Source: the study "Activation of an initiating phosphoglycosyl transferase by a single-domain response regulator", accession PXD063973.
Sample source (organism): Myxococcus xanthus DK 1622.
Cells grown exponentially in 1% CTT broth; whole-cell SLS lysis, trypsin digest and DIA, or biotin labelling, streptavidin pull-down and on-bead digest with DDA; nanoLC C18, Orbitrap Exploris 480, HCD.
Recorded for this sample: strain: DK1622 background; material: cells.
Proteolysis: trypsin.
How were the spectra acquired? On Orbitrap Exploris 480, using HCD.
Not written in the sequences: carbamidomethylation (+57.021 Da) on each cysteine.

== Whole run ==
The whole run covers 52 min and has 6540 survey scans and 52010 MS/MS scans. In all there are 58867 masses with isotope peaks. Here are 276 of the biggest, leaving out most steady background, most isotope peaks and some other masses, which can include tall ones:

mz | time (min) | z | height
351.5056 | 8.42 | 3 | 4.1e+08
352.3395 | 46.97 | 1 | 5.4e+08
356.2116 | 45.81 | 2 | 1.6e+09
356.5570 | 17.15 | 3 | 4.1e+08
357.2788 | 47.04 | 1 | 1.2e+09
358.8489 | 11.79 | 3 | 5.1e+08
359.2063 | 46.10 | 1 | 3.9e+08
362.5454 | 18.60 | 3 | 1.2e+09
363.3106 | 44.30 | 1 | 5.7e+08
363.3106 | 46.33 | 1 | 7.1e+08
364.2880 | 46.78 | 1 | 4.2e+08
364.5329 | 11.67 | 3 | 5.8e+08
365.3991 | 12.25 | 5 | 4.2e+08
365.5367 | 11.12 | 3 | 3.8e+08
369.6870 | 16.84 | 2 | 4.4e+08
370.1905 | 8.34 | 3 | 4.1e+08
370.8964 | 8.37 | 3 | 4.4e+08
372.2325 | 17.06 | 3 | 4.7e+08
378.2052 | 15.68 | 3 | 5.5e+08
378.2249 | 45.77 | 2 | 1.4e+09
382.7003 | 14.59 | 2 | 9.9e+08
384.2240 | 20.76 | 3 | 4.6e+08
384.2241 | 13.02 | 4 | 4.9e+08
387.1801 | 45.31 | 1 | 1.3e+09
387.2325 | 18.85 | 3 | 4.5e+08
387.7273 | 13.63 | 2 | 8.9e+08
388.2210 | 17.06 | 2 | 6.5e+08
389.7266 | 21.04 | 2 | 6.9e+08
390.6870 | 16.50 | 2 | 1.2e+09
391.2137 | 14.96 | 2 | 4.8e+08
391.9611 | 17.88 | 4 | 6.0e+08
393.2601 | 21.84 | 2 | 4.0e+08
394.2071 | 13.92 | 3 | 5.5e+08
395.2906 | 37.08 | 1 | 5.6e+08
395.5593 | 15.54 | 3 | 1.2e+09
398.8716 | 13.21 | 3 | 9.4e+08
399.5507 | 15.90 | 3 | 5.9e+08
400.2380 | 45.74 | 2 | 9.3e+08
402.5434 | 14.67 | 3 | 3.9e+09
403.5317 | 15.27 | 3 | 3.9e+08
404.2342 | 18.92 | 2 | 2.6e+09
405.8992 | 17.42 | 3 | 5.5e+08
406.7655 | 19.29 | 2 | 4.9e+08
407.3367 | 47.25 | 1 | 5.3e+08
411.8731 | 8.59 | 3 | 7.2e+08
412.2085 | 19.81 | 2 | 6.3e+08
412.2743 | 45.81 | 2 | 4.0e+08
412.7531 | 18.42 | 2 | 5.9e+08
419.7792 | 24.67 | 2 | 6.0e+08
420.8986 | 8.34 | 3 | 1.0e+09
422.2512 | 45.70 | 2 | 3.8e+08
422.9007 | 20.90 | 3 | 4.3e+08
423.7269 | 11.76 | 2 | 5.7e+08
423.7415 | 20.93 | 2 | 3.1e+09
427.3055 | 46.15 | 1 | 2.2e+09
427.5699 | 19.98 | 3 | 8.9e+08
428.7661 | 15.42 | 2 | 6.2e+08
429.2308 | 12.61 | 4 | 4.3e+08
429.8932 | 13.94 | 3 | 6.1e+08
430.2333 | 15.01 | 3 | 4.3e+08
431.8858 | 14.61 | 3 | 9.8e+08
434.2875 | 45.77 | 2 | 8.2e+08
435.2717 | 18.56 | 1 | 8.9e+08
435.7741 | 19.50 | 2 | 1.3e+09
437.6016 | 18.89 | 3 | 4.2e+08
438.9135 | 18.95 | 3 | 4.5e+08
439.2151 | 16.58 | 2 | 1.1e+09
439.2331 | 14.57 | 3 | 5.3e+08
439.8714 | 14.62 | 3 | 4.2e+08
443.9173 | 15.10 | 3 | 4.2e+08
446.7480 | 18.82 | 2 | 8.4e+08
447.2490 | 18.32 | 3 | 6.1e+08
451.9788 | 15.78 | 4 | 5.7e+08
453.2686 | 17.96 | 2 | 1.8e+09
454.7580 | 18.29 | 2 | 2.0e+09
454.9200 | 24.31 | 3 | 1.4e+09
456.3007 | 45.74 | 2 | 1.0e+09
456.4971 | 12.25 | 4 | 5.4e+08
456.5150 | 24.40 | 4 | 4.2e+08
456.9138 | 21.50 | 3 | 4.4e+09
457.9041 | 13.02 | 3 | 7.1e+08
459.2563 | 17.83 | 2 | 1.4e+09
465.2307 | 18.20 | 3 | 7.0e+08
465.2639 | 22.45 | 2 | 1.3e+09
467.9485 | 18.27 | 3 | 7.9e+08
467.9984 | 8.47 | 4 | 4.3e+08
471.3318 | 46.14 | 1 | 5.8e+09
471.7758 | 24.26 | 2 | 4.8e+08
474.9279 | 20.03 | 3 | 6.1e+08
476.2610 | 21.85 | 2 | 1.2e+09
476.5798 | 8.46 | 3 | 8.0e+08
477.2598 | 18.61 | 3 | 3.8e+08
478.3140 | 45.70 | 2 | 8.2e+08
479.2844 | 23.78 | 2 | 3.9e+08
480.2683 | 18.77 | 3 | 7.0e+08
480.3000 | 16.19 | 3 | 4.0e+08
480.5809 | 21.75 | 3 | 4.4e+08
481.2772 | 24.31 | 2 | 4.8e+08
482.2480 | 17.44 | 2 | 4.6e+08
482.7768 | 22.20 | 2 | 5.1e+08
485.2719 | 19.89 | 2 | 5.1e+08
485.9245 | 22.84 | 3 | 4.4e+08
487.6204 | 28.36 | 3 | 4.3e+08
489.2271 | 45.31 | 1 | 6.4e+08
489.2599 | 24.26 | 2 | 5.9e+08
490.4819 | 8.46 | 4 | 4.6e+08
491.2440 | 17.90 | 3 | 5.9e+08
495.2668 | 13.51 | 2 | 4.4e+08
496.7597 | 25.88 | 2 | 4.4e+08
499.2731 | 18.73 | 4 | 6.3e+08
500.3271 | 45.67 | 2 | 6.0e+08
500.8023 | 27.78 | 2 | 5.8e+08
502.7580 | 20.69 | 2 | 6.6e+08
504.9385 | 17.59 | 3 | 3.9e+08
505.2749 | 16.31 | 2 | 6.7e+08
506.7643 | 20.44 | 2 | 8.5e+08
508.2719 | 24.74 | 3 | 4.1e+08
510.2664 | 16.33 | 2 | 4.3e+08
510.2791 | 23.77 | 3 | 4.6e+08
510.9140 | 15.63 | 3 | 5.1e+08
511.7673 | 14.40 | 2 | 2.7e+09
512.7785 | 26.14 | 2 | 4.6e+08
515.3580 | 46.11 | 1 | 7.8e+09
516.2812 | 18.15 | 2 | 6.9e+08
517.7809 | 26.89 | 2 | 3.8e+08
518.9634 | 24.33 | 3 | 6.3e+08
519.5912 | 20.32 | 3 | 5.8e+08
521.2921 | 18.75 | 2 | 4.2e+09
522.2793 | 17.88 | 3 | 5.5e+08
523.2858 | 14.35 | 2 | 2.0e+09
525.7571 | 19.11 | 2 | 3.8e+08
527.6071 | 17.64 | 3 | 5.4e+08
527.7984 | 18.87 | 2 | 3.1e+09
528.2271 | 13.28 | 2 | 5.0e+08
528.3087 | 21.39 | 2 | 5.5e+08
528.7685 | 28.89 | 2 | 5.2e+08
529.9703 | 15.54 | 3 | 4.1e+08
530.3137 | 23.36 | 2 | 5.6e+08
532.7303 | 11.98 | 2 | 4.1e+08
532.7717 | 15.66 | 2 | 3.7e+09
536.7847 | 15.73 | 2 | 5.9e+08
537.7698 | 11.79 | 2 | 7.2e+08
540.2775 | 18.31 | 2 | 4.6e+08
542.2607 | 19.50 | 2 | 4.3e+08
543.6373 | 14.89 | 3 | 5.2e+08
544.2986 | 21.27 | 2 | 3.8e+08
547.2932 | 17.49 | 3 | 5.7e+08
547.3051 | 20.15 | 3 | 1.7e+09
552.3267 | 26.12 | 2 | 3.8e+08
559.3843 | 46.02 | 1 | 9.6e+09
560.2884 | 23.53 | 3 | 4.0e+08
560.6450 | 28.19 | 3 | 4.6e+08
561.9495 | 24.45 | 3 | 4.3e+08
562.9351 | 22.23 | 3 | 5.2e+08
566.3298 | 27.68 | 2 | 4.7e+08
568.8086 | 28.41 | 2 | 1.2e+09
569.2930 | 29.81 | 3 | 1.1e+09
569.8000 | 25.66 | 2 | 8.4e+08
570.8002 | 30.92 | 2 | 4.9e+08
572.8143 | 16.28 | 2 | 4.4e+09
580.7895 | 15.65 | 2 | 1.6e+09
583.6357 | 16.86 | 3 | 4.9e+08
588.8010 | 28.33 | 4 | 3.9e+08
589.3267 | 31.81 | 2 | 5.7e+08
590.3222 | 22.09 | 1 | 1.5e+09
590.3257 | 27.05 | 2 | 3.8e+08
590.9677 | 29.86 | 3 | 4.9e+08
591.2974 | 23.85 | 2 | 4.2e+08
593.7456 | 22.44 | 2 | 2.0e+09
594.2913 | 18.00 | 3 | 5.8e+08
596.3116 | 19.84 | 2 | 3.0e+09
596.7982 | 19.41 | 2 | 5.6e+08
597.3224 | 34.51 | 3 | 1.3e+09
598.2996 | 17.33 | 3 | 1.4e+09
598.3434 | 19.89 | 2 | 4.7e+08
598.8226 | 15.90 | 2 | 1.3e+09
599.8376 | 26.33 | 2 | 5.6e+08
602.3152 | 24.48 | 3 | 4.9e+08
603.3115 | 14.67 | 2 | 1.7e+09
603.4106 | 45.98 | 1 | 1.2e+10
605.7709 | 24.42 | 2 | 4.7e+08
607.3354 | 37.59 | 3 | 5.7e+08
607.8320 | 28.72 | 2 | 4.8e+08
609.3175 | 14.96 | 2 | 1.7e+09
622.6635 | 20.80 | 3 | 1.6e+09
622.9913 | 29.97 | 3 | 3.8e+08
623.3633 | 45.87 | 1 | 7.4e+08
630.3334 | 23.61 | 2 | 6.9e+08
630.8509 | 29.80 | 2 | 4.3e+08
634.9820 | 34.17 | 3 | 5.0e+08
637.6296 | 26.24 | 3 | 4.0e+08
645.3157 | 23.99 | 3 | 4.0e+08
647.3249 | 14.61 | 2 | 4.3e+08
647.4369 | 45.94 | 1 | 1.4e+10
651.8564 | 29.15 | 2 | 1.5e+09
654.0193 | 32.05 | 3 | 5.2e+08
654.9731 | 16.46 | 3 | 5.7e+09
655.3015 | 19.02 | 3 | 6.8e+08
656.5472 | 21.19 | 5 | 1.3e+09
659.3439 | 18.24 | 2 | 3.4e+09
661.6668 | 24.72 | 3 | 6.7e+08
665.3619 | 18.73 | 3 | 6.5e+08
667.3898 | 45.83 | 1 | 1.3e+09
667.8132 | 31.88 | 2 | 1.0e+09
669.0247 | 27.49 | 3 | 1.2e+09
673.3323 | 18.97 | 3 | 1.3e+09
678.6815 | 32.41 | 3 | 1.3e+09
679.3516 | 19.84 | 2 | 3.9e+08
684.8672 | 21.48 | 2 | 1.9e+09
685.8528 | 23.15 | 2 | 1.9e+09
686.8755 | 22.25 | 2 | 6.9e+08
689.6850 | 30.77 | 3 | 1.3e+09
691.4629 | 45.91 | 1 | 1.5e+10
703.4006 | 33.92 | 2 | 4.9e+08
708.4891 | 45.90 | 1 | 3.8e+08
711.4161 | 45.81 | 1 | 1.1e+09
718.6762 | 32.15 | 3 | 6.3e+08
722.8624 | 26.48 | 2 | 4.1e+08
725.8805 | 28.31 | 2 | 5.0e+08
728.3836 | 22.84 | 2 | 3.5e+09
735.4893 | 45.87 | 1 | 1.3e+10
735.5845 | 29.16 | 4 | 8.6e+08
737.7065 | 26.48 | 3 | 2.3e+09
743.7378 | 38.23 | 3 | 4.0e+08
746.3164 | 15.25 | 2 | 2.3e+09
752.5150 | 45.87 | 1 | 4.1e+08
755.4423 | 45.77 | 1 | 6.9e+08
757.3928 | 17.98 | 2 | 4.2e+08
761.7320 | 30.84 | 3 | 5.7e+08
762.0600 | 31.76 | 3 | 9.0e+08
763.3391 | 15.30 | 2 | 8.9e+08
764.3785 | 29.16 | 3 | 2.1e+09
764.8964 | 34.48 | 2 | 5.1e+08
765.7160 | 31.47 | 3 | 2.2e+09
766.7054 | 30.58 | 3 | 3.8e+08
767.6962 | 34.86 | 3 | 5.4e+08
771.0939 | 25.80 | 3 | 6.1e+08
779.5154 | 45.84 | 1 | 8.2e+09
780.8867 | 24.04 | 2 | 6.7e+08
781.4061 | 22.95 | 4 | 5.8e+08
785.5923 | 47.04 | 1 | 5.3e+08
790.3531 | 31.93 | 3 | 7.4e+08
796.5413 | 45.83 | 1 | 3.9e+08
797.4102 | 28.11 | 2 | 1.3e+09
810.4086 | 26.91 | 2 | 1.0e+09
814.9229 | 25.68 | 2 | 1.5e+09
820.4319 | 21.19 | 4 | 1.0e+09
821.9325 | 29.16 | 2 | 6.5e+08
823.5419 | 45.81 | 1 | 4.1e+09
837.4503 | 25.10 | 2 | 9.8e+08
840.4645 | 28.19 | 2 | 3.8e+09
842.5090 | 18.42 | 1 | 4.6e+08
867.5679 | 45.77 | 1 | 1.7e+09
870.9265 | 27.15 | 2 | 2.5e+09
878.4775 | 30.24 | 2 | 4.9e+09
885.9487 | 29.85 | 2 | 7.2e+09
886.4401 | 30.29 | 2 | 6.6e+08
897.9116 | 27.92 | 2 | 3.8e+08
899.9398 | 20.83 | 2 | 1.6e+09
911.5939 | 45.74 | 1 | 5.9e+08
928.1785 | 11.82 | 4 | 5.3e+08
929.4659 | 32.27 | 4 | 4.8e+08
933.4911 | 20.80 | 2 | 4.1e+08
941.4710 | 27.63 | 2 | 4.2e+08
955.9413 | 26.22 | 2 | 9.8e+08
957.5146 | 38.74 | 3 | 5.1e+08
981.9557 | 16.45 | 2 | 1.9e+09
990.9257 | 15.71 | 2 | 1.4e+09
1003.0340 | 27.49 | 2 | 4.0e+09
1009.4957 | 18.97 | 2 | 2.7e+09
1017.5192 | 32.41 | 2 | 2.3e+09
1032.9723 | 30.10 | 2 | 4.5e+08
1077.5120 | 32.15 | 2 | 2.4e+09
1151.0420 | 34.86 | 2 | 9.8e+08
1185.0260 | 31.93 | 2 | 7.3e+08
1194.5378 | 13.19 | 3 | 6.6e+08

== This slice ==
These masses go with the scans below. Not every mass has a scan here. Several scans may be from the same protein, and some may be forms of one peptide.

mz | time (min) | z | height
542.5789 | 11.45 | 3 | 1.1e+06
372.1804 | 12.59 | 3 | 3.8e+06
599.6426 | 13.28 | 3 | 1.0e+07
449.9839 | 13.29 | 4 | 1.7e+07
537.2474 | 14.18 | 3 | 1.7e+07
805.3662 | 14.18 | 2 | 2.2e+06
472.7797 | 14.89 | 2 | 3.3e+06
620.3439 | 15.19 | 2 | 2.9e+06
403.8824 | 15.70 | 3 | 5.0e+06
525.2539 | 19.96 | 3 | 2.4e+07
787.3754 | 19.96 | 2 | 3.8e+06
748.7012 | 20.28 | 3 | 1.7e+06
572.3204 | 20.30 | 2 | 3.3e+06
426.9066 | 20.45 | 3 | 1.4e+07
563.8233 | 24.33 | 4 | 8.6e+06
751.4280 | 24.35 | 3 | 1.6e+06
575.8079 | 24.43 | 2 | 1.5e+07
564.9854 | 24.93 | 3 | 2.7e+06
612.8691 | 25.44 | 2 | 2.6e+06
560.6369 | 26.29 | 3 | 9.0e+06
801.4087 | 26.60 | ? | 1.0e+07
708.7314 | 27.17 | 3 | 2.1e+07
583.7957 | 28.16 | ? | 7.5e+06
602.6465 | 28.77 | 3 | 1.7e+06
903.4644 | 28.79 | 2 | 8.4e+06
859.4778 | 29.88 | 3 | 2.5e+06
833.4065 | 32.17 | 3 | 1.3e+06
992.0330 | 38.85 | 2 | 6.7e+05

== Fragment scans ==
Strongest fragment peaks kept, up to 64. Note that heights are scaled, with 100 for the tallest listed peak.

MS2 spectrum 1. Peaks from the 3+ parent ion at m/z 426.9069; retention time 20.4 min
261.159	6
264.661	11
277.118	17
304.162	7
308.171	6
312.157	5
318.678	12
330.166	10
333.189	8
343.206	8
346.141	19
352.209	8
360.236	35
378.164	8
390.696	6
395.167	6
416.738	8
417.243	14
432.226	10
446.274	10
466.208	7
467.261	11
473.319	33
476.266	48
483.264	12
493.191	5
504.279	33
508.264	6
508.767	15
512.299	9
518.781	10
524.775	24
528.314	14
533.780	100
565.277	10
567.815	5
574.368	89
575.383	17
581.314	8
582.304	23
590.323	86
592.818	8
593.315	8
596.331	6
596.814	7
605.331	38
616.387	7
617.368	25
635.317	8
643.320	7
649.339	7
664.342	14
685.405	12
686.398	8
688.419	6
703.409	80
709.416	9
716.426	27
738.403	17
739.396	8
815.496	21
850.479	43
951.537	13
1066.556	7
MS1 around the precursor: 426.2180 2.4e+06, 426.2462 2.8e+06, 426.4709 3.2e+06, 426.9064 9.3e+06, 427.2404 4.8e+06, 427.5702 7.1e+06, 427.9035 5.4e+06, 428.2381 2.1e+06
Interpreted peaks:
360.236	y3 +GRK
473.319	y4 +I
574.368	y5 +T
703.409	y6 +E
352.209	y6²⁺
850.479	y7 +F
951.537	y8 +T
476.266	y8²⁺
1066.556	y9 +D
533.780	y9²⁺
590.323	y10²⁺ +L
343.206	y3-NH3
685.405	y6-H2O
416.738	y7-H2O²⁺
467.261	y8-H2O²⁺
524.775	y9-H2O²⁺
581.314	y10-H2O²⁺
277.118	internal-FE
312.157	internal-LDT-H2O
330.166	internal-LDT
378.164	internal-TFE
493.191	internal-DTFE
Interpretation: VLDTFETIGRK
P(correct): 99%
Looks chimeric with: AGEAHVVLSLER, 3+, precursor 427.57. Ions: y2 304.162, y3 417.243, b5 466.208, y4 504.279, b6 565.277, b7 664.342, y6 716.426, y7 815.496

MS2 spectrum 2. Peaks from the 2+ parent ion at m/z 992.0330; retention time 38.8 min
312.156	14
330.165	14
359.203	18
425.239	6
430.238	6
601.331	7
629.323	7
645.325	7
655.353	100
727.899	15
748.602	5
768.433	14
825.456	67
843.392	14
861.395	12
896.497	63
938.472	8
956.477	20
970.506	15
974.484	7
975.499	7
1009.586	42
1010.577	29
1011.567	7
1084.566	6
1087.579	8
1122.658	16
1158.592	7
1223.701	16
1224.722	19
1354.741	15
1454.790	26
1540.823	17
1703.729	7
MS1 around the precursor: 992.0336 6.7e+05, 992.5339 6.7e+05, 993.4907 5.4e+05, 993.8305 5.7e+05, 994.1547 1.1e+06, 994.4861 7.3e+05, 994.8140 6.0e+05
Interpreted peaks:
359.203	y3 +PSR
430.238	y4 +A
655.353	y6 +PQ
768.433	y7 +L
825.456	y8 +G
896.497	y9 +A
1009.586	y10 +I
1122.658	y11 +L
1223.701	y12 +T
1354.741	y13 +M
1540.823	y15 +GE
330.165	b3 +DLT
629.323	b6 +LGE
861.395	b8 +MT
974.484	b9 +L
1087.579	b10 +I
1158.592	b11 +A
312.156	b3-H2O
425.239	b4-H2O
843.392	b8-H2O
956.477	b9-H2O
Interpretation: DLTLGEMTLIAGLPQAPSR
P(correct): 99%

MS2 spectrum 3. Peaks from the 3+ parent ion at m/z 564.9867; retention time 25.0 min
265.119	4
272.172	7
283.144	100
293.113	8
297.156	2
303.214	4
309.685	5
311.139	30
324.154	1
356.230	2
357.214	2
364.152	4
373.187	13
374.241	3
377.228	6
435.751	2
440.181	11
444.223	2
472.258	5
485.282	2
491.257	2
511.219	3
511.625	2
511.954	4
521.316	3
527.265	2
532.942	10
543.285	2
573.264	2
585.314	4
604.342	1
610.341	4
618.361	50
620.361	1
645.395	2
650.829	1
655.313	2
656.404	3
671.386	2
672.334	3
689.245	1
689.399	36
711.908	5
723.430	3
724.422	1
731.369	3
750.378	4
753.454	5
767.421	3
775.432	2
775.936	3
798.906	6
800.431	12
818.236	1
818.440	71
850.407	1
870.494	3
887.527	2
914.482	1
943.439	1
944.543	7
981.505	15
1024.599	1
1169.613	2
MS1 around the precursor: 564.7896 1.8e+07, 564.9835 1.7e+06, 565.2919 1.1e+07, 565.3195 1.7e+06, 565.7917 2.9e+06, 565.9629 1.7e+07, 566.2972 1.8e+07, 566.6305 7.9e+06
Interpreted peaks:
303.214	y2 +KR
604.342	y5 +SVD
887.527	y8 +GLL
1024.599	y9 +H
711.908	y13²⁺
775.936	y14²⁺ +Q
645.395	y12-H2O²⁺
767.421	y14-NH3²⁺
440.181	b5-NH3
Interpretation: AAQDAVLHGLLSVDKR
P(correct): 90%
Looks chimeric with: FYEAPFQVK, 2+, precursor 564.79. Ions: b2 311.139, y3 374.241, b4 511.219, y5 618.361, y6 689.399, y7 818.440, y8 981.505

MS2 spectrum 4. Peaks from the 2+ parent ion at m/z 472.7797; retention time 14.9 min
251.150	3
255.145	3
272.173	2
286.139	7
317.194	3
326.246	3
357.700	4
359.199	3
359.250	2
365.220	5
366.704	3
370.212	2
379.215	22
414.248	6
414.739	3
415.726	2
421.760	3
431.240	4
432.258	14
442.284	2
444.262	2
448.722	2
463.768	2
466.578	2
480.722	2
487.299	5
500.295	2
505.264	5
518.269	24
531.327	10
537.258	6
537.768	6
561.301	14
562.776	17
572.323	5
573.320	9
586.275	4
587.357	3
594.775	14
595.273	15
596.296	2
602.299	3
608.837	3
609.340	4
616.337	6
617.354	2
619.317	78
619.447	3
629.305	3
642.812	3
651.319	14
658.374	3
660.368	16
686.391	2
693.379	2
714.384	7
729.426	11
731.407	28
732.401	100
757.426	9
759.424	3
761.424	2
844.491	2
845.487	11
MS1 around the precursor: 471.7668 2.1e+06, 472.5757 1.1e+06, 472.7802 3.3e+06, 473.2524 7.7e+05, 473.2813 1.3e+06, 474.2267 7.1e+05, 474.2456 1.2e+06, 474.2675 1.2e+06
Interpreted peaks:
317.194	y3 +AAR
431.240	y4 +N
518.269	y5 +S
619.317	y6 +T
732.401	y7 +L
366.704	y7²⁺
845.487	y8 +L
326.246	b3 +VLL
714.384	y7-H2O
357.700	y7-H2O²⁺
Interpretation: VLLTSNAAR
P(correct): 99%

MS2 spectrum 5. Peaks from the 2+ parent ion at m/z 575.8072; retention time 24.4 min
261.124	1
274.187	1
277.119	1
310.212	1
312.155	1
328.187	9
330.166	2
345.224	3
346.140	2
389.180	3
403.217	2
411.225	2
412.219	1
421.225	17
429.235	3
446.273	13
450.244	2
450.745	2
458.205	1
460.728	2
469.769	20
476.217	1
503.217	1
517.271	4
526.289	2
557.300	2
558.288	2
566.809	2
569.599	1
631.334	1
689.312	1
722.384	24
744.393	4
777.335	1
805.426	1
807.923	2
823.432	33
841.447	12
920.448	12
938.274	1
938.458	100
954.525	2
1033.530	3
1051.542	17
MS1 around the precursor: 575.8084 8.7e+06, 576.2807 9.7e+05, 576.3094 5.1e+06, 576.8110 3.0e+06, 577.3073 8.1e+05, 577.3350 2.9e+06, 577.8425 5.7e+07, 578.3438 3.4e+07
Compared with scan 1, this peptide measures about 128.10 Da lighter. Moved by the same mass, divided by the ion's charge: scan 1's y4 to 345.224 (y3 here), y5 to 446.273 (y4 here), y7 to 722.384 (y6 here), y8 to 823.432 (y7 here), y8²⁺ to 412.219 (y7²⁺ here).
Interpreted peaks:
345.224	y3 +IGR
446.273	y4 +T
722.384	y6 +FE
823.432	y7 +T
412.219	y7²⁺
938.458	y8 +D
1051.542	y9 +L
328.187	b3 +VLD
429.235	b4 +T
557.300	y5-H2O
805.426	y7-H2O
403.217	y7-H2O²⁺
920.448	y8-H2O
460.728	y8-H2O²⁺
1033.530	y9-H2O
517.271	y9-H2O²⁺
411.225	b4-H2O
558.288	b5-H2O
566.809	precursor-H2O²⁺
277.119	internal-FE
312.155	internal-LDT-H2O
330.166	internal-LDT
Interpretation: VLDTFETIGR
P(correct): 99%

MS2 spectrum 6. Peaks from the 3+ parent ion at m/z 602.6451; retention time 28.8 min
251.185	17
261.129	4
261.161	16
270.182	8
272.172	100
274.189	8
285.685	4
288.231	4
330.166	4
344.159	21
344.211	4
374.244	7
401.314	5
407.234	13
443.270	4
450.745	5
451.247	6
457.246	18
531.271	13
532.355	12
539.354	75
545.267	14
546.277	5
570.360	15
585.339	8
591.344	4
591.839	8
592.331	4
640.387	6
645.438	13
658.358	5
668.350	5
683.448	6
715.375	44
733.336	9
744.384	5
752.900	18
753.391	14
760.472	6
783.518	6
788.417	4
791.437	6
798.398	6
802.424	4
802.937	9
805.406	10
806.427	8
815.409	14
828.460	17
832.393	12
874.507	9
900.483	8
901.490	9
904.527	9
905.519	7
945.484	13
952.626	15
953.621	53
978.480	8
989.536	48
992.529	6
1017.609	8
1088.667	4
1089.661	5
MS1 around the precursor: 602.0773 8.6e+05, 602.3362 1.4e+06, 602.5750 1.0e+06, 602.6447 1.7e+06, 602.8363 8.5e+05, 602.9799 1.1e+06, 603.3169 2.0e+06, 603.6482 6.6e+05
Interpreted peaks:
272.172	y2 +PR
545.267	y5 +SAD
658.358	y6 +L
715.375	y7 +G
828.460	y8 +L
443.270	b4
815.409	b8
978.480	b9 +Y
Interpretation: VIMVGSNNYLGLSADPR
P(correct): 90%

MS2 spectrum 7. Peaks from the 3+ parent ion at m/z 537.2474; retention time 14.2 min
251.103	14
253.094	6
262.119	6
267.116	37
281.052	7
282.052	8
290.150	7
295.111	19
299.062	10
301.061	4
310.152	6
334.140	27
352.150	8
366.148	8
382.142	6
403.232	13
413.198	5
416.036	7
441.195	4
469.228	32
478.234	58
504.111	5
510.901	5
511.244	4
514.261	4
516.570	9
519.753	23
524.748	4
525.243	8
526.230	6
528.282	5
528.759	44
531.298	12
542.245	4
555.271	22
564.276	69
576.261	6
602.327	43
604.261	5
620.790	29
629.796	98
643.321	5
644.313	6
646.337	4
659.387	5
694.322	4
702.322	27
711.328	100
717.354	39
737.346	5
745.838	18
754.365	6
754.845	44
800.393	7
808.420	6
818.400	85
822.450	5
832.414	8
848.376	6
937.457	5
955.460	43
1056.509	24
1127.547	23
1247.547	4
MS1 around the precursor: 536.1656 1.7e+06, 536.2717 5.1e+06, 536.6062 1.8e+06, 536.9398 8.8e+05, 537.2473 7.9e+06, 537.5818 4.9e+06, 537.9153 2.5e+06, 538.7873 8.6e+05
Interpreted peaks:
290.150	y2 +DR
403.232	y3 +L
602.327	y5 +AQ
717.354	y6 +D
818.400	y7 +T
955.460	y8 +H
478.234	y8²⁺
1056.509	y9 +T
528.759	y9²⁺
1127.547	y10 +A
564.276	y10²⁺
629.796	y11²⁺ +M
711.328	y12²⁺ +Y
754.845	y13²⁺ +S
352.150	b3 +TSY
604.261	b11²⁺
514.261	y4-NH3
800.393	y7-H2O
937.457	y8-H2O
469.228	y8-H2O²⁺
519.753	y9-H2O²⁺
555.271	y10-H2O²⁺
620.790	y11-H2O²⁺
702.322	y12-H2O²⁺
745.838	y13-H2O²⁺
334.140	b3-H2O
251.103	internal-SY
267.116	internal-YM-CO
295.111	internal-YM
310.152	internal-ATH
366.148	internal-YMA
382.142	internal-SYM
441.195	internal-MATH
Interpretation: TSYMATHTDAQLDR
P(correct): 99%

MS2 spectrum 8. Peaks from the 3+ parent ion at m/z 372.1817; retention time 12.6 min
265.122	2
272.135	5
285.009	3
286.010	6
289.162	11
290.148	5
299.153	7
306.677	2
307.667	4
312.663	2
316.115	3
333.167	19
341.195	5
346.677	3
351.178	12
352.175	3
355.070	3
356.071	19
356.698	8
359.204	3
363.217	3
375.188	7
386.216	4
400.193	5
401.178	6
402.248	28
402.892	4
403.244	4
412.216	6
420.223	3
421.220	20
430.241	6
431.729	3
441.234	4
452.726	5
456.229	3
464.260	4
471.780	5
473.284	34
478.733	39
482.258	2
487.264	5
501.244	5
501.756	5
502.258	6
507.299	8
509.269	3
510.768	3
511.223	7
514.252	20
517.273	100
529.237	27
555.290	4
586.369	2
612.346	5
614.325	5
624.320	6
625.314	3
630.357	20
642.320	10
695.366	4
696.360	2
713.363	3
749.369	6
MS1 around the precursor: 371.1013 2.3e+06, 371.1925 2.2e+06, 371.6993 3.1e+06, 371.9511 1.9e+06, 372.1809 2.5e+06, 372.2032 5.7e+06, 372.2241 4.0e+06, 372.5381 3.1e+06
Interpreted peaks:
356.698	y5²⁺
421.220	y6²⁺ +E
478.733	y7²⁺ +D
514.252	y8²⁺ +A
624.320	y4-NH3
312.663	y4-NH3²⁺
695.366	y5-NH3
412.216	y6-H2O²⁺
Interpretation: SADEAFYRR
P(correct): 99%

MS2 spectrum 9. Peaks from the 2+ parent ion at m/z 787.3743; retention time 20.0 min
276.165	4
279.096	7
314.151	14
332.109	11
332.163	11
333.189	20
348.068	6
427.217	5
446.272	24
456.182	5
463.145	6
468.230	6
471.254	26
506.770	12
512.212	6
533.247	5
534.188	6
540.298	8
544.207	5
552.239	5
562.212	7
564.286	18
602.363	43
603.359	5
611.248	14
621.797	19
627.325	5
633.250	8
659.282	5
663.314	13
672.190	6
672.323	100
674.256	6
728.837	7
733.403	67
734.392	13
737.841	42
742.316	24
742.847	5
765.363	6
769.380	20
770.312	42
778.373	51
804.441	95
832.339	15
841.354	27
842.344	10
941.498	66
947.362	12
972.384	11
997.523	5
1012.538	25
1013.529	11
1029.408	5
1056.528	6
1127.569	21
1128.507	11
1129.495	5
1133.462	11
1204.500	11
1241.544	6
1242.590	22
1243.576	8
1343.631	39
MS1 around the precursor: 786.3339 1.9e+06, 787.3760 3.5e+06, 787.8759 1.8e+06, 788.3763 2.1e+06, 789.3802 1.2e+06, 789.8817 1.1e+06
Interpreted peaks:
276.165	y2 +TR
333.189	y3 +G
446.272	y4 +L
602.363	y6 +GV
733.403	y7 +M
804.441	y8 +A
941.498	y9 +H
471.254	y9²⁺
1012.538	y10 +A
506.770	y10²⁺
1127.569	y11 +D
564.286	y11²⁺
1242.590	y12 +D
621.797	y12²⁺
1343.631	y13 +T
672.323	y13²⁺
737.841	y14²⁺ +M
332.163	b3 +VMT
562.212	b5 +DD
633.250	b6 +A
770.312	b7 +H
841.354	b8 +A
972.384	b9 +M
1029.408	b10 +G
663.314	y13-H2O²⁺
728.837	y14-H2O²⁺
314.151	b3-H2O
544.207	b5-H2O
742.316	a7
778.373	precursor-H2O²⁺
332.109	internal-TDD
Interpretation: VMTDDAHAMGVLGTR
P(correct): 99%

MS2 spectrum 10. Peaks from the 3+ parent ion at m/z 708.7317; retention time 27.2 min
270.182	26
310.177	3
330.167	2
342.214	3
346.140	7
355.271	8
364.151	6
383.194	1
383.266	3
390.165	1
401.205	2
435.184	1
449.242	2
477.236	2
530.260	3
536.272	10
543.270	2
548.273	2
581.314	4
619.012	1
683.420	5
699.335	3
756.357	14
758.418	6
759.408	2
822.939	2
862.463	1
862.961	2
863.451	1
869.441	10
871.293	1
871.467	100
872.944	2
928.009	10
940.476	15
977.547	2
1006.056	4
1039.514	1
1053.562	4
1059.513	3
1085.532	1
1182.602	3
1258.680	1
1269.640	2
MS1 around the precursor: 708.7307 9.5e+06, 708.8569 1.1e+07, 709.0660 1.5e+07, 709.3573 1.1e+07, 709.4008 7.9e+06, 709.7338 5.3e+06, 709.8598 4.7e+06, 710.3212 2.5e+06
Interpreted peaks:
683.420	y6
342.214	y6²⁺
581.314	y10²⁺
1258.680	y11 +P
758.418	y13²⁺ +TR
822.939	y14²⁺ +E
871.467	y15²⁺ +P
928.009	y16²⁺ +I
619.012	y16³⁺
977.547	y17²⁺ +V
1006.056	y18²⁺ +G
270.182	b3 +LGV
383.266	b4 +I
862.463	y15-H2O²⁺
862.961	y15-NH3²⁺
355.271	a4
390.165	internal-YEP
Interpretation: LGVIPETRPSVYEPVQIAR
P(correct): 99%

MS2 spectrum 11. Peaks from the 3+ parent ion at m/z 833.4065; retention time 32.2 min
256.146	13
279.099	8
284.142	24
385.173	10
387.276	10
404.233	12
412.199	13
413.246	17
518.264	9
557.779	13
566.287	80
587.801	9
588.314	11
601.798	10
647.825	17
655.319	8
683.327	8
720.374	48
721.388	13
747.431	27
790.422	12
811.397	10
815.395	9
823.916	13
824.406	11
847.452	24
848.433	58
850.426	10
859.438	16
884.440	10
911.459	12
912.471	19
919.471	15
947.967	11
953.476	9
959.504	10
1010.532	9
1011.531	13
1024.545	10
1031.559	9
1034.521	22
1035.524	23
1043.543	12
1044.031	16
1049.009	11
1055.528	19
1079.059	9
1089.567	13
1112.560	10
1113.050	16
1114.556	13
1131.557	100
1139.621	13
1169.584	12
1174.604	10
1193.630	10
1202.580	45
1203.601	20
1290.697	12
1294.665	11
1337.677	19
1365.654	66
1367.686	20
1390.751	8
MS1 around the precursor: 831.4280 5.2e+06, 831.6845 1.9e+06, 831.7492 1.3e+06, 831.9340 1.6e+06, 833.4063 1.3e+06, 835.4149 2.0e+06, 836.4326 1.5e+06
Interpreted peaks:
387.276	y3 +LVR
720.374	y6 +SMD
848.433	y7 +Q
1034.521	y8 +W
1131.557	y9 +P
566.287	y9²⁺
647.825	y10²⁺ +Y
1113.050	y18²⁺
1169.584	y19²⁺ +L
1055.528	b10
1202.580	b11 +F
601.798	b11²⁺
1365.654	b12 +Y
683.327	b12²⁺
1114.556	y9-NH3
557.779	y9-NH3²⁺
256.146	internal-PW-CO
284.142	internal-PW
412.199	internal-PWQ
1035.524	y8 13C
Interpretation: SALEGRPQSEFYPWQSMDLVR selected as M+2
P(correct): 90%

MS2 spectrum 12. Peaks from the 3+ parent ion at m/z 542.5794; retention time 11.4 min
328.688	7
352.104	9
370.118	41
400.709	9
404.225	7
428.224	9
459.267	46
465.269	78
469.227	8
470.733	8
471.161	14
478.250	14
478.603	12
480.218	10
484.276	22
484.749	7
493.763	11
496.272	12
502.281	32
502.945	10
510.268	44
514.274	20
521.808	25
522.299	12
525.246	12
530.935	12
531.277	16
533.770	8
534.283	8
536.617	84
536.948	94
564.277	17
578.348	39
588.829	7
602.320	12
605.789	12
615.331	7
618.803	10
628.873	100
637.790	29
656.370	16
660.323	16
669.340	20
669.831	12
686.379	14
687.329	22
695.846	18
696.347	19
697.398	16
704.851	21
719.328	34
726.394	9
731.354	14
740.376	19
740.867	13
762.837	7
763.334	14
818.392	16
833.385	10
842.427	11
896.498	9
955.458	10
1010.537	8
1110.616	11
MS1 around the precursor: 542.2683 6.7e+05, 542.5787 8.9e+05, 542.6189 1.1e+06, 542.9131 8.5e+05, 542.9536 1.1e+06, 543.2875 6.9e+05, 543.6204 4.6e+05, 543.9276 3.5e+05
Relative to scan 7, this peptide measures about 16.00 Da heavier. Recurring here: that scan's y5, y7, y8 and y10²⁺. Moved by the same mass, divided by the ion's charge: scan 7's y11²⁺ to 637.790, y12²⁺ to 719.328, y13²⁺ to 762.837.
Interpreted peaks:
531.277	y4
602.320	y5 +A
818.392	y7 +TD
955.458	y8 +H
564.277	y10²⁺ +AT
637.790	y11²⁺ +M(ox)
719.328	y12²⁺ +Y
762.837	y13²⁺ +S
469.227	y8-H2O²⁺
605.789	y11-CH4SO²⁺
Interpretation: TSYM(ox)ATHTDAQLDR
P(correct): 90%

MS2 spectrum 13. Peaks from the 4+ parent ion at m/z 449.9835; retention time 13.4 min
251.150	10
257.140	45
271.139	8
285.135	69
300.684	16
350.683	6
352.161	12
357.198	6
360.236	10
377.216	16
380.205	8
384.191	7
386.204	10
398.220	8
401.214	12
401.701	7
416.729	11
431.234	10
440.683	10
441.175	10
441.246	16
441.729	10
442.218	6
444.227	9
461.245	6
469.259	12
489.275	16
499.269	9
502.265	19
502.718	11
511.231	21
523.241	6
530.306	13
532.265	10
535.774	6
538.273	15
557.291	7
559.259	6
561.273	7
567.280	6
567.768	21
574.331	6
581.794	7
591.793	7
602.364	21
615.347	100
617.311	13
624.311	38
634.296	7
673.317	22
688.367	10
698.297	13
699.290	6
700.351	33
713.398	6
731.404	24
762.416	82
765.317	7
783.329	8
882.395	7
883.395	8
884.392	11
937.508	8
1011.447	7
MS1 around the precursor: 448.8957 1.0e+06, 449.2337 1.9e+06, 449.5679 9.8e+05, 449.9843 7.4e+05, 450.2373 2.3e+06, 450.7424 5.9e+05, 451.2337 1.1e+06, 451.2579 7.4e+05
Interpreted peaks:
360.236	y3 +GKR
489.275	y4 +E
602.364	y5 +I
731.404	y6 +E
538.273	y15³⁺
713.398	y6-H2O
357.198	y6-H2O²⁺
557.291	y10-H2O²⁺
Interpretation: AIEASHGATEVEIEGKR
P(correct): 90%

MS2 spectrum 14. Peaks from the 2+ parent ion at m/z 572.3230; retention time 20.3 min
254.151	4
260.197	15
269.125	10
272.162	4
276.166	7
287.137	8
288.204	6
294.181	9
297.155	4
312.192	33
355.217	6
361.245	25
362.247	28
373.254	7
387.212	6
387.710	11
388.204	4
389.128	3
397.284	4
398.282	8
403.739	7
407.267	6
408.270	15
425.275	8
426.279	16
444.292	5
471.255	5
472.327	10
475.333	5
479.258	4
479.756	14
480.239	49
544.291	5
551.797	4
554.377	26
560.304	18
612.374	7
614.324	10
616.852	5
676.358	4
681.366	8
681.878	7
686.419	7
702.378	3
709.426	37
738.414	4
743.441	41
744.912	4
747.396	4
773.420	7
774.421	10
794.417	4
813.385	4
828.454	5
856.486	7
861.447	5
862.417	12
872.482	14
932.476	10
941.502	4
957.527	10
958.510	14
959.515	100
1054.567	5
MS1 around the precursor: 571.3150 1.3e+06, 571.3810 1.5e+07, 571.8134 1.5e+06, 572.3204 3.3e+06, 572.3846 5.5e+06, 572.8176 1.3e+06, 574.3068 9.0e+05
Interpreted peaks:
373.254	y3 +VVR
472.327	y4 +V
686.419	y6 +DV
743.441	y7 +G
872.482	y8 +E
959.515	y9 +S
272.162	b3 +AIS
941.502	y9-H2O
471.255	y9-H2O²⁺
254.151	b3-H2O
389.128	internal-SEGD
397.284	internal-VVVV
Interpretation: AISEGDVVVVR
P(correct): 99%

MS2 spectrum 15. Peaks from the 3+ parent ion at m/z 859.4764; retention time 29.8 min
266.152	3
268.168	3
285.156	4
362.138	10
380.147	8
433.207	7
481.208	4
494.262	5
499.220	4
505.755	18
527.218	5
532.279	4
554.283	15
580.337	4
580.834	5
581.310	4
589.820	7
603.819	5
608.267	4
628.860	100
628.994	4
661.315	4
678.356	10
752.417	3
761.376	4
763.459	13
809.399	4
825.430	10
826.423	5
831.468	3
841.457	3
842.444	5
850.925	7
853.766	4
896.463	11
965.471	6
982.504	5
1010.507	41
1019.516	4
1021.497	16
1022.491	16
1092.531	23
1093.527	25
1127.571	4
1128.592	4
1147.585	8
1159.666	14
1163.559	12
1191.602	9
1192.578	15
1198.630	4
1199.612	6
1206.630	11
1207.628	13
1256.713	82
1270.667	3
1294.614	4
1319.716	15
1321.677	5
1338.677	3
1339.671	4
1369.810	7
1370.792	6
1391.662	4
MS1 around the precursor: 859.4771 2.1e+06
Interpreted peaks:
763.459	y7
1159.666	y11
580.337	y11²⁺
1256.713	y12 +P
628.860	y12²⁺
1369.810	y13 +I
678.356	b7
825.430	b8 +F
896.463	b9 +A
1010.507	b10 +N
505.755	b10²⁺
554.283	b11²⁺ +P
1206.630	b12 +V
603.819	b12²⁺
1319.716	b13 +I
266.152	internal-PPA
268.168	internal-PAV
494.262	internal-PPAVE
580.834	y11²⁺ 13C
1207.628	b12 13C
Interpretation: ALHEAGVFANPVIPPAVEPGHALIR selected as M+1
P(correct): 90%

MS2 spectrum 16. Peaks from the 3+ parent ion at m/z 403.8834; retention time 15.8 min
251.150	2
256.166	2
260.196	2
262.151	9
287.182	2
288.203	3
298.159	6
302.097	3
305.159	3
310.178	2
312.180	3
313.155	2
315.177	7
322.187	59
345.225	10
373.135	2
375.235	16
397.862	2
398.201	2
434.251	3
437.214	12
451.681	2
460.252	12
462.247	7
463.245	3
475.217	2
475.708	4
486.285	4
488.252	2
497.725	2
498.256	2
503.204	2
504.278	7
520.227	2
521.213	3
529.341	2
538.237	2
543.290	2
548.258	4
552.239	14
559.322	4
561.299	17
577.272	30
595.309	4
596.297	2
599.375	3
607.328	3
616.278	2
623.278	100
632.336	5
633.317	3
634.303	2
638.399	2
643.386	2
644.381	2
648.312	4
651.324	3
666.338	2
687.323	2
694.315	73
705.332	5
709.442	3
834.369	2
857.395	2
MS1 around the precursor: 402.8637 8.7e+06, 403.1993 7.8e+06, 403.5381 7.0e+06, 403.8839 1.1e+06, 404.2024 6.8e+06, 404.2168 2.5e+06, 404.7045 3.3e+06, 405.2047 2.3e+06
Interpreted peaks:
288.203	y2 +IR
345.225	y3 +G
460.252	y4 +D
559.322	y5 +V
538.237	b5
651.324	b6 +L
520.227	b5-H2O
521.213	b5-NH3
633.317	b6-H2O
Interpretation: QNHASLVDGIR
P(correct): 90%
Looks chimeric with: LAADDFR, 2+, precursor 404.20. Ions: b3 256.166, y2 322.187, y3 437.214, y4 552.239, y5 623.278, y6 694.315

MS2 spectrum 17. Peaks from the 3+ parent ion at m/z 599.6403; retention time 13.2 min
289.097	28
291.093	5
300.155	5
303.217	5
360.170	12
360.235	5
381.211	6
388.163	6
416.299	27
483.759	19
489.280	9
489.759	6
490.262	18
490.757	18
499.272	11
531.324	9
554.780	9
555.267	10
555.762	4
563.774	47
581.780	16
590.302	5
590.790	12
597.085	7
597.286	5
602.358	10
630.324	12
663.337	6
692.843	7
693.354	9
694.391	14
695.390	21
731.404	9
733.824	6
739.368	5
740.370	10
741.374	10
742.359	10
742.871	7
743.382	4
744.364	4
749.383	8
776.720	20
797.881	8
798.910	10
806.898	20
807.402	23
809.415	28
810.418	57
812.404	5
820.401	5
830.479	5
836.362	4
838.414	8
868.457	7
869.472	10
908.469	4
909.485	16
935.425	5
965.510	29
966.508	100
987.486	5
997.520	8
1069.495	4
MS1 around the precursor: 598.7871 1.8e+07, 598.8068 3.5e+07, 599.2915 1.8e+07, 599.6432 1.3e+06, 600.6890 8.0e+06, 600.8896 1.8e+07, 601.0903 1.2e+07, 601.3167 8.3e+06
The same neutral mass as scan 13, at another charge and at about the same time. Recurring here: that scan's y3, y4, y5 and y6.
Interpreted peaks:
303.217	y2 +KR
360.235	y3 +G
489.280	y4 +E
602.358	y5 +I
731.404	y6 +E
830.479	y7 +V
663.337	y12²⁺
806.898	y15²⁺ +EAS
838.414	b9
797.881	y15-H2O²⁺
360.170	b8-H2O²⁺
820.401	b9-H2O
807.402	y15²⁺ 13C
Interpretation: AIEASHGATEVEIEGKR
P(correct): 90%
Looks chimeric with: ACGVDYDIRK, 2+, precursor 598.79. Ions: b3 289.097, b4 388.163, y3 416.299, y4 531.324, y5 694.391, y6 809.415, y8 965.510

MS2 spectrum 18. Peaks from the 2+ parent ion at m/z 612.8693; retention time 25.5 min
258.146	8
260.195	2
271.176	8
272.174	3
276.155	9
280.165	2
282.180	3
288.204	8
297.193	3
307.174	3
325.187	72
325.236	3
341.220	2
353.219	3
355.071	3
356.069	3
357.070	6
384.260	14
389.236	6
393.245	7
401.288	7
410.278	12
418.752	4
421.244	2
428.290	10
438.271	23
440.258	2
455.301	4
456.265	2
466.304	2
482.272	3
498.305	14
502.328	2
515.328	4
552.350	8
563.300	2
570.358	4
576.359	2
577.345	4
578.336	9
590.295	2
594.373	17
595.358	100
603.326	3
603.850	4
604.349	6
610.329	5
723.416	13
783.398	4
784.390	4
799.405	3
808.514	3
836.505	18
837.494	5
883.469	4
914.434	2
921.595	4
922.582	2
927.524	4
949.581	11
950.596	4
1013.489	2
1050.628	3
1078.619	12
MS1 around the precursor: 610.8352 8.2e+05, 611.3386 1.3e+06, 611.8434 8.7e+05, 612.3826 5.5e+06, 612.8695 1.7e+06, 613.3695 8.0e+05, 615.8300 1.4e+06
Interpreted peaks:
276.155	y2 +EK
389.236	y3 +L
502.328	y4 +L
456.265	b4
610.329	b6 +PG
723.416	b7 +L
836.505	b8 +L
418.752	b8²⁺
949.581	b9 +L
1078.619	b10 +E
258.146	y2-H2O
1050.628	y10-H2O
604.349	precursor-NH3²⁺
Interpretation: RGELPGLLLEK
P(correct): 99%

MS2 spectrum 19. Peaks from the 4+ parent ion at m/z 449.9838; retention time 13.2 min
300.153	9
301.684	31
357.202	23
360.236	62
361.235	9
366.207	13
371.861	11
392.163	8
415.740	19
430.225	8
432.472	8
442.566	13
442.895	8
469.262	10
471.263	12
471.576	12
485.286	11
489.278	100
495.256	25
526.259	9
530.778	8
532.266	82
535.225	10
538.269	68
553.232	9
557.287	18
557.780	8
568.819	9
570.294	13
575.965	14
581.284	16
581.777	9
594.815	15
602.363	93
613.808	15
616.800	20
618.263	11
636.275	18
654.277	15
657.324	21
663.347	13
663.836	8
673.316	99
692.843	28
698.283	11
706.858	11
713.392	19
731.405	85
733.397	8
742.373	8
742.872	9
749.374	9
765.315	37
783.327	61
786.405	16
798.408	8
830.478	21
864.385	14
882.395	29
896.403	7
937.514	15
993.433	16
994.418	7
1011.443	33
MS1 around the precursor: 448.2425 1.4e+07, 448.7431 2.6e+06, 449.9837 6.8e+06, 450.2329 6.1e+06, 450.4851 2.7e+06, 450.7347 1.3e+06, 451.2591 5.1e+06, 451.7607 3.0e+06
Same precursor as scan 13 and at about the same time. Shared peaks include scan 13's y3, y4, y5, y6 and y15³⁺.
Interpreted peaks:
360.236	y3 +GKR
489.278	y4 +E
602.363	y5 +I
301.684	y5²⁺
731.405	y6 +E
366.207	y6²⁺
830.478	y7 +V
415.740	y7²⁺
594.815	y11²⁺
663.347	y12²⁺ +H
442.566	y12³⁺
706.858	y13²⁺ +S
471.576	y13³⁺
742.373	y14²⁺ +A
495.256	y14³⁺
538.269	y15³⁺ +E
575.965	y16³⁺ +I
471.263	y4-H2O
713.392	y6-H2O
357.202	y6-H2O²⁺
300.153	internal-IEG
742.872	y14²⁺ 13C
Interpretation: AIEASHGATEVEIEGKR
P(correct): 99%

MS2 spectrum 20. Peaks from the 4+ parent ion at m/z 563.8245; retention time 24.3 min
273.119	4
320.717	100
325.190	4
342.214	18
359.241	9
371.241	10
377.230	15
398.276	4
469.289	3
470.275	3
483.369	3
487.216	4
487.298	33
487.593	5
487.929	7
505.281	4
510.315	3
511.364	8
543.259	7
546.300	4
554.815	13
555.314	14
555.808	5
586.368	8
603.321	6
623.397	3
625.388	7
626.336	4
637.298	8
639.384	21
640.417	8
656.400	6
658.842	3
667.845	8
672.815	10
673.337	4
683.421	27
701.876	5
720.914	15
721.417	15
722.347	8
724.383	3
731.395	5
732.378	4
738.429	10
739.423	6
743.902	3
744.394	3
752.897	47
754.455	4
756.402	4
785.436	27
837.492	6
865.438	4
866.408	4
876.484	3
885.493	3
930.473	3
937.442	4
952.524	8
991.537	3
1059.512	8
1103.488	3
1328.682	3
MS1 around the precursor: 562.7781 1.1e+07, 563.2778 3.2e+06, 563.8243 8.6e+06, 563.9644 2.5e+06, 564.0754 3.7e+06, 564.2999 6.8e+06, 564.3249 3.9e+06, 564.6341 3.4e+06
Relative to scan 10, the neutral mass is about 128.10 Da heavier. The peaks in common include that scan's y6 and y6²⁺. Shifted by that mass: that scan's b3 to 398.276 (b4 here), b4 to 511.364 (b5 here).
Interpreted peaks:
359.241	y3 +IAR
487.298	y4 +Q
586.368	y5 +V
683.421	y6 +P
342.214	y6²⁺
398.276	b4
511.364	b5 +I
639.384	b12²⁺
720.914	b13²⁺ +Y
785.436	b14²⁺ +E
469.289	y4-H2O
470.275	y4-NH3
483.369	a5
325.190	internal-PVQ
721.417	b13²⁺ 13C
Interpretation: KLGVIPETRPSVYEPVQIAR
P(correct): 90%

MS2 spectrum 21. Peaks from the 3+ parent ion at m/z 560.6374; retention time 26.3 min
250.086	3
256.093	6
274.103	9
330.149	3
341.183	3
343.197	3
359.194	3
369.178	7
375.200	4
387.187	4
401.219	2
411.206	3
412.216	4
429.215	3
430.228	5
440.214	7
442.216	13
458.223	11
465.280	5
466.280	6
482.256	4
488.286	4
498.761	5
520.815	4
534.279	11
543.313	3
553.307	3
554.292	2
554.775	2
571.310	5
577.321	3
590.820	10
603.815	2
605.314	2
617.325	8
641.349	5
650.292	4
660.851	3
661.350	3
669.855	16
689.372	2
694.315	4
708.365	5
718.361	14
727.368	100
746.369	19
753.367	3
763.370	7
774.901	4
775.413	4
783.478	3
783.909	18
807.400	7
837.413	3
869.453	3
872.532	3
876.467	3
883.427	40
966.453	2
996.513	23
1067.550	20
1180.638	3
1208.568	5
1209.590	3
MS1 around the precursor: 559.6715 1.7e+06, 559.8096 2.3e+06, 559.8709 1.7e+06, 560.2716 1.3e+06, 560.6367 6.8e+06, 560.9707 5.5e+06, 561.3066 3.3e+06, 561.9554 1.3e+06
Interpreted peaks:
375.200	y3 +EAR
488.286	y4 +L
617.325	y5 +E
746.369	y6 +E
883.427	y7 +H
442.216	y7²⁺
996.513	y8 +L
498.761	y8²⁺
1067.550	y9 +A
534.279	y9²⁺
1180.638	y10 +L
590.820	y10²⁺
641.349	y11²⁺ +T
669.855	y12²⁺ +G
727.368	y13²⁺ +N(deam)
783.909	y14²⁺ +L
660.851	y12-H2O²⁺
718.361	y13-H2O²⁺
774.901	y14-H2O²⁺
256.093	internal-N(deam)GT-H2O
274.103	internal-N(deam)GT
343.197	internal-GTLA
387.187	internal-LN(deam)GT
661.350	y12-H2O²⁺ 13C
Interpretation: LLN(deam)GTLALHEELEAR
P(correct): 99%

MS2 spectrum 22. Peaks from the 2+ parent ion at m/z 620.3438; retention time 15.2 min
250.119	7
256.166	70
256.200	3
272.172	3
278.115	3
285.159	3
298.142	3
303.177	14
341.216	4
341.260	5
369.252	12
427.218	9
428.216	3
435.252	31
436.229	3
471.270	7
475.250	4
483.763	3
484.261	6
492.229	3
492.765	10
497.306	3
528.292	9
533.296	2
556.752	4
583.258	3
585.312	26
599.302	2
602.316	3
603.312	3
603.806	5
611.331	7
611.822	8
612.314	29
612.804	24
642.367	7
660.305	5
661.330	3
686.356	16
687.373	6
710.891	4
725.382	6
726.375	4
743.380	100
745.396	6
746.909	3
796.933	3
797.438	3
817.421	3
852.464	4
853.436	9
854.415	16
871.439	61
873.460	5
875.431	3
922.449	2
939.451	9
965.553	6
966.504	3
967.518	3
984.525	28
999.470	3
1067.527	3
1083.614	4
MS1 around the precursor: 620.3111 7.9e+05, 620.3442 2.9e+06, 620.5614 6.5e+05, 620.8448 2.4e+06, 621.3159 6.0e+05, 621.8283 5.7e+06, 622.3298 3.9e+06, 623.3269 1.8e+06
Interpreted peaks:
303.177	y2 +QR
471.270	y4 +PA
528.292	y5 +G
585.312	y6 +G
686.356	y7 +T
743.380	y8 +G
871.439	y9 +Q
436.229	y9²⁺
984.525	y10 +L
492.765	y10²⁺
256.166	b3 +GVV
369.252	b4 +L
497.306	b5 +Q
853.436	y9-H2O
854.415	y9-NH3
427.218	y9-H2O²⁺
966.504	y10-H2O
483.763	y10-H2O²⁺
533.296	y11-H2O²⁺
611.331	precursor-H2O²⁺
Interpretation: GVVLQGTGGPAQR
P(correct): 99%

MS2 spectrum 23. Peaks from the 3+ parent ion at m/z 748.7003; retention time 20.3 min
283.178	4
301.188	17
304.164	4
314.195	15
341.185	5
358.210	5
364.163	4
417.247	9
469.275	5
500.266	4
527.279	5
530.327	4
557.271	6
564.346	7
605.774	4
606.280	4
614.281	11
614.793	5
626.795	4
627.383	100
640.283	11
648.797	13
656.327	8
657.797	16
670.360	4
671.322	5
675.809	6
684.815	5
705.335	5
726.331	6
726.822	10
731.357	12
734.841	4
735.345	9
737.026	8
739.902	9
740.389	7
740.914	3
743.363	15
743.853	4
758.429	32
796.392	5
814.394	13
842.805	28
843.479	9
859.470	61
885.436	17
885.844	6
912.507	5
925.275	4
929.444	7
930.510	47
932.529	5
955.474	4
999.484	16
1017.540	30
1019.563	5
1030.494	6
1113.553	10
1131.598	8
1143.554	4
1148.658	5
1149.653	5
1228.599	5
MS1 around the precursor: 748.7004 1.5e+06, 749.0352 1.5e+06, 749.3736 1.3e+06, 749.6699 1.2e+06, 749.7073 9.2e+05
Interpreted peaks:
304.164	y2 +ER
417.247	y3 +L
530.327	y4 +I
627.383	y5 +P
314.195	y5²⁺
758.429	y6 +M
859.470	y7 +T
930.510	y8 +A
1017.540	y9 +S
1131.598	y10 +N
301.188	b3 +KAT
527.279	b5 +PE
656.327	b6 +E
743.363	b7 +S
814.394	b8 +A
885.436	b9 +A
999.484	b10 +N
557.271	b11²⁺ +N
614.281	b12²⁺ +N
657.797	b13²⁺ +S
743.853	b15²⁺ +AT
912.507	y8-H2O
500.266	y9-H2O²⁺
1113.553	y10-H2O
1228.599	y11-NH3
614.793	y11-NH3²⁺
671.322	y12-H2O²⁺
283.178	b3-H2O
726.331	b7-NH3
796.392	b8-H2O
605.774	b12-NH3²⁺
648.797	b13-H2O²⁺
684.815	b14-NH3²⁺
734.841	b15-H2O²⁺
606.280	b12-NH3²⁺ 13C
Interpretation: KATPEESAANNNSATMPILER
P(correct): 99%

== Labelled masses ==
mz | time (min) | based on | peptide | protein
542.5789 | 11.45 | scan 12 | TSYM(ox)ATHTDAQLDR | Aminotransferase, class II (Q1D5Z3)
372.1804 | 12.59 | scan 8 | SADEAFYRR | agmO
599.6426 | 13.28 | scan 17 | AIEASHGATEVEIEGKR | Aminotransferase, class II (Q1D5Z3)
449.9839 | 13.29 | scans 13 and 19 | AIEASHGATEVEIEGKR | Aminotransferase, class II (Q1D5Z3)
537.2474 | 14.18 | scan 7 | TSYMATHTDAQLDR | Aminotransferase, class II (Q1D5Z3)
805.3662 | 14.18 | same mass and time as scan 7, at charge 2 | TSYMATHTDAQLDR | Aminotransferase, class II (Q1D5Z3)
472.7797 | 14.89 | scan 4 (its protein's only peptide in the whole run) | VLLTSNAAR | ATPase, AAA family (Q1D825) (rests on one peptide)
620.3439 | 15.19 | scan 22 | GVVLQGTGGPAQR | Penicillin-binding protein 1A (Q1CZX5)
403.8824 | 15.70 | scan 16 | QNHASLVDGIR | Aminotransferase, class II (Q1D5Z3)
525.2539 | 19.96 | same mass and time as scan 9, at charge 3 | VMTDDAHAMGVLGTR | Aminotransferase, class II (Q1D5Z3)
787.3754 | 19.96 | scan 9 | VMTDDAHAMGVLGTR | Aminotransferase, class II (Q1D5Z3)
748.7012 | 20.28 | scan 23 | KATPEESAANNNSATMPILER | agmO
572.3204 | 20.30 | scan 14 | AISEGDVVVVR | Penicillin-binding protein 1A (Q1CZX5)
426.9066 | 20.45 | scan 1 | VLDTFETIGRK | Aminotransferase, class II (Q1D5Z3)
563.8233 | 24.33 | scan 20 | KLGVIPETRPSVYEPVQIAR | Aminotransferase, class II (Q1D5Z3)
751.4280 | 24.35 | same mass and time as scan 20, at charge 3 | KLGVIPETRPSVYEPVQIAR | Aminotransferase, class II (Q1D5Z3)
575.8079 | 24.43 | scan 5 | VLDTFETIGR | Aminotransferase, class II (Q1D5Z3)
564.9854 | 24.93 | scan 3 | AAQDAVLHGLLSVDKR | Penicillin-binding protein 1A (Q1CZX5)
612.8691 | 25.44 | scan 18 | RGELPGLLLEK | Aminotransferase, class II (Q1D5Z3)
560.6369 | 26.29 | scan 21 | LLN(deam)GTLALHEELEAR | Aminotransferase, class II (Q1D5Z3)
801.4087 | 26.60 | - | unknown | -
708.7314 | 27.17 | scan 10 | LGVIPETRPSVYEPVQIAR | Aminotransferase, class II (Q1D5Z3)
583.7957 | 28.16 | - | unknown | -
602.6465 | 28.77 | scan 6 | VIMVGSNNYLGLSADPR | Aminotransferase, class II (Q1D5Z3)
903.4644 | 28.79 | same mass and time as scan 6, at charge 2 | VIMVGSNNYLGLSADPR | Aminotransferase, class II (Q1D5Z3)
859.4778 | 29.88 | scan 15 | ALHEAGVFANPVIPPAVEPGHALIR selected as M+1 | Aminotransferase, class II (Q1D5Z3)
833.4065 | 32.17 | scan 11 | SALEGRPQSEFYPWQSMDLVR selected as M+2 | Penicillin-binding protein 1A (Q1CZX5)
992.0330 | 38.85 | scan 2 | DLTLGEMTLIAGLPQAPSR | Penicillin-binding protein 1A (Q1CZX5)

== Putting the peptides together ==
- Scans 1, 5, 6, 7, 9, 10, 12, 13, 15, 16, 17, 18, 19, 20 and 21: 12 peptides of Aminotransferase, class II (MXAN_3748, Q1D5Z3). These scans cover residues 28-61, 82-96, 134-144, 205-219, 341-409 and 487-497 of its 512 residues.
- Scans 2, 3, 11, 14 and 22: 5 peptides of Penicillin-binding protein 1A (MXAN_5911, Q1CZX5). These scans cover residues 213-231, 322-337, 428-438, 700-712 and 774-794 of its 843 residues.
- Scans 8 and 23: 2 peptides of Adventurous gliding motility protein AgmO (agmO, Q1D9B6). These scans cover residues 47-67 and 158-166 of its 184 residues.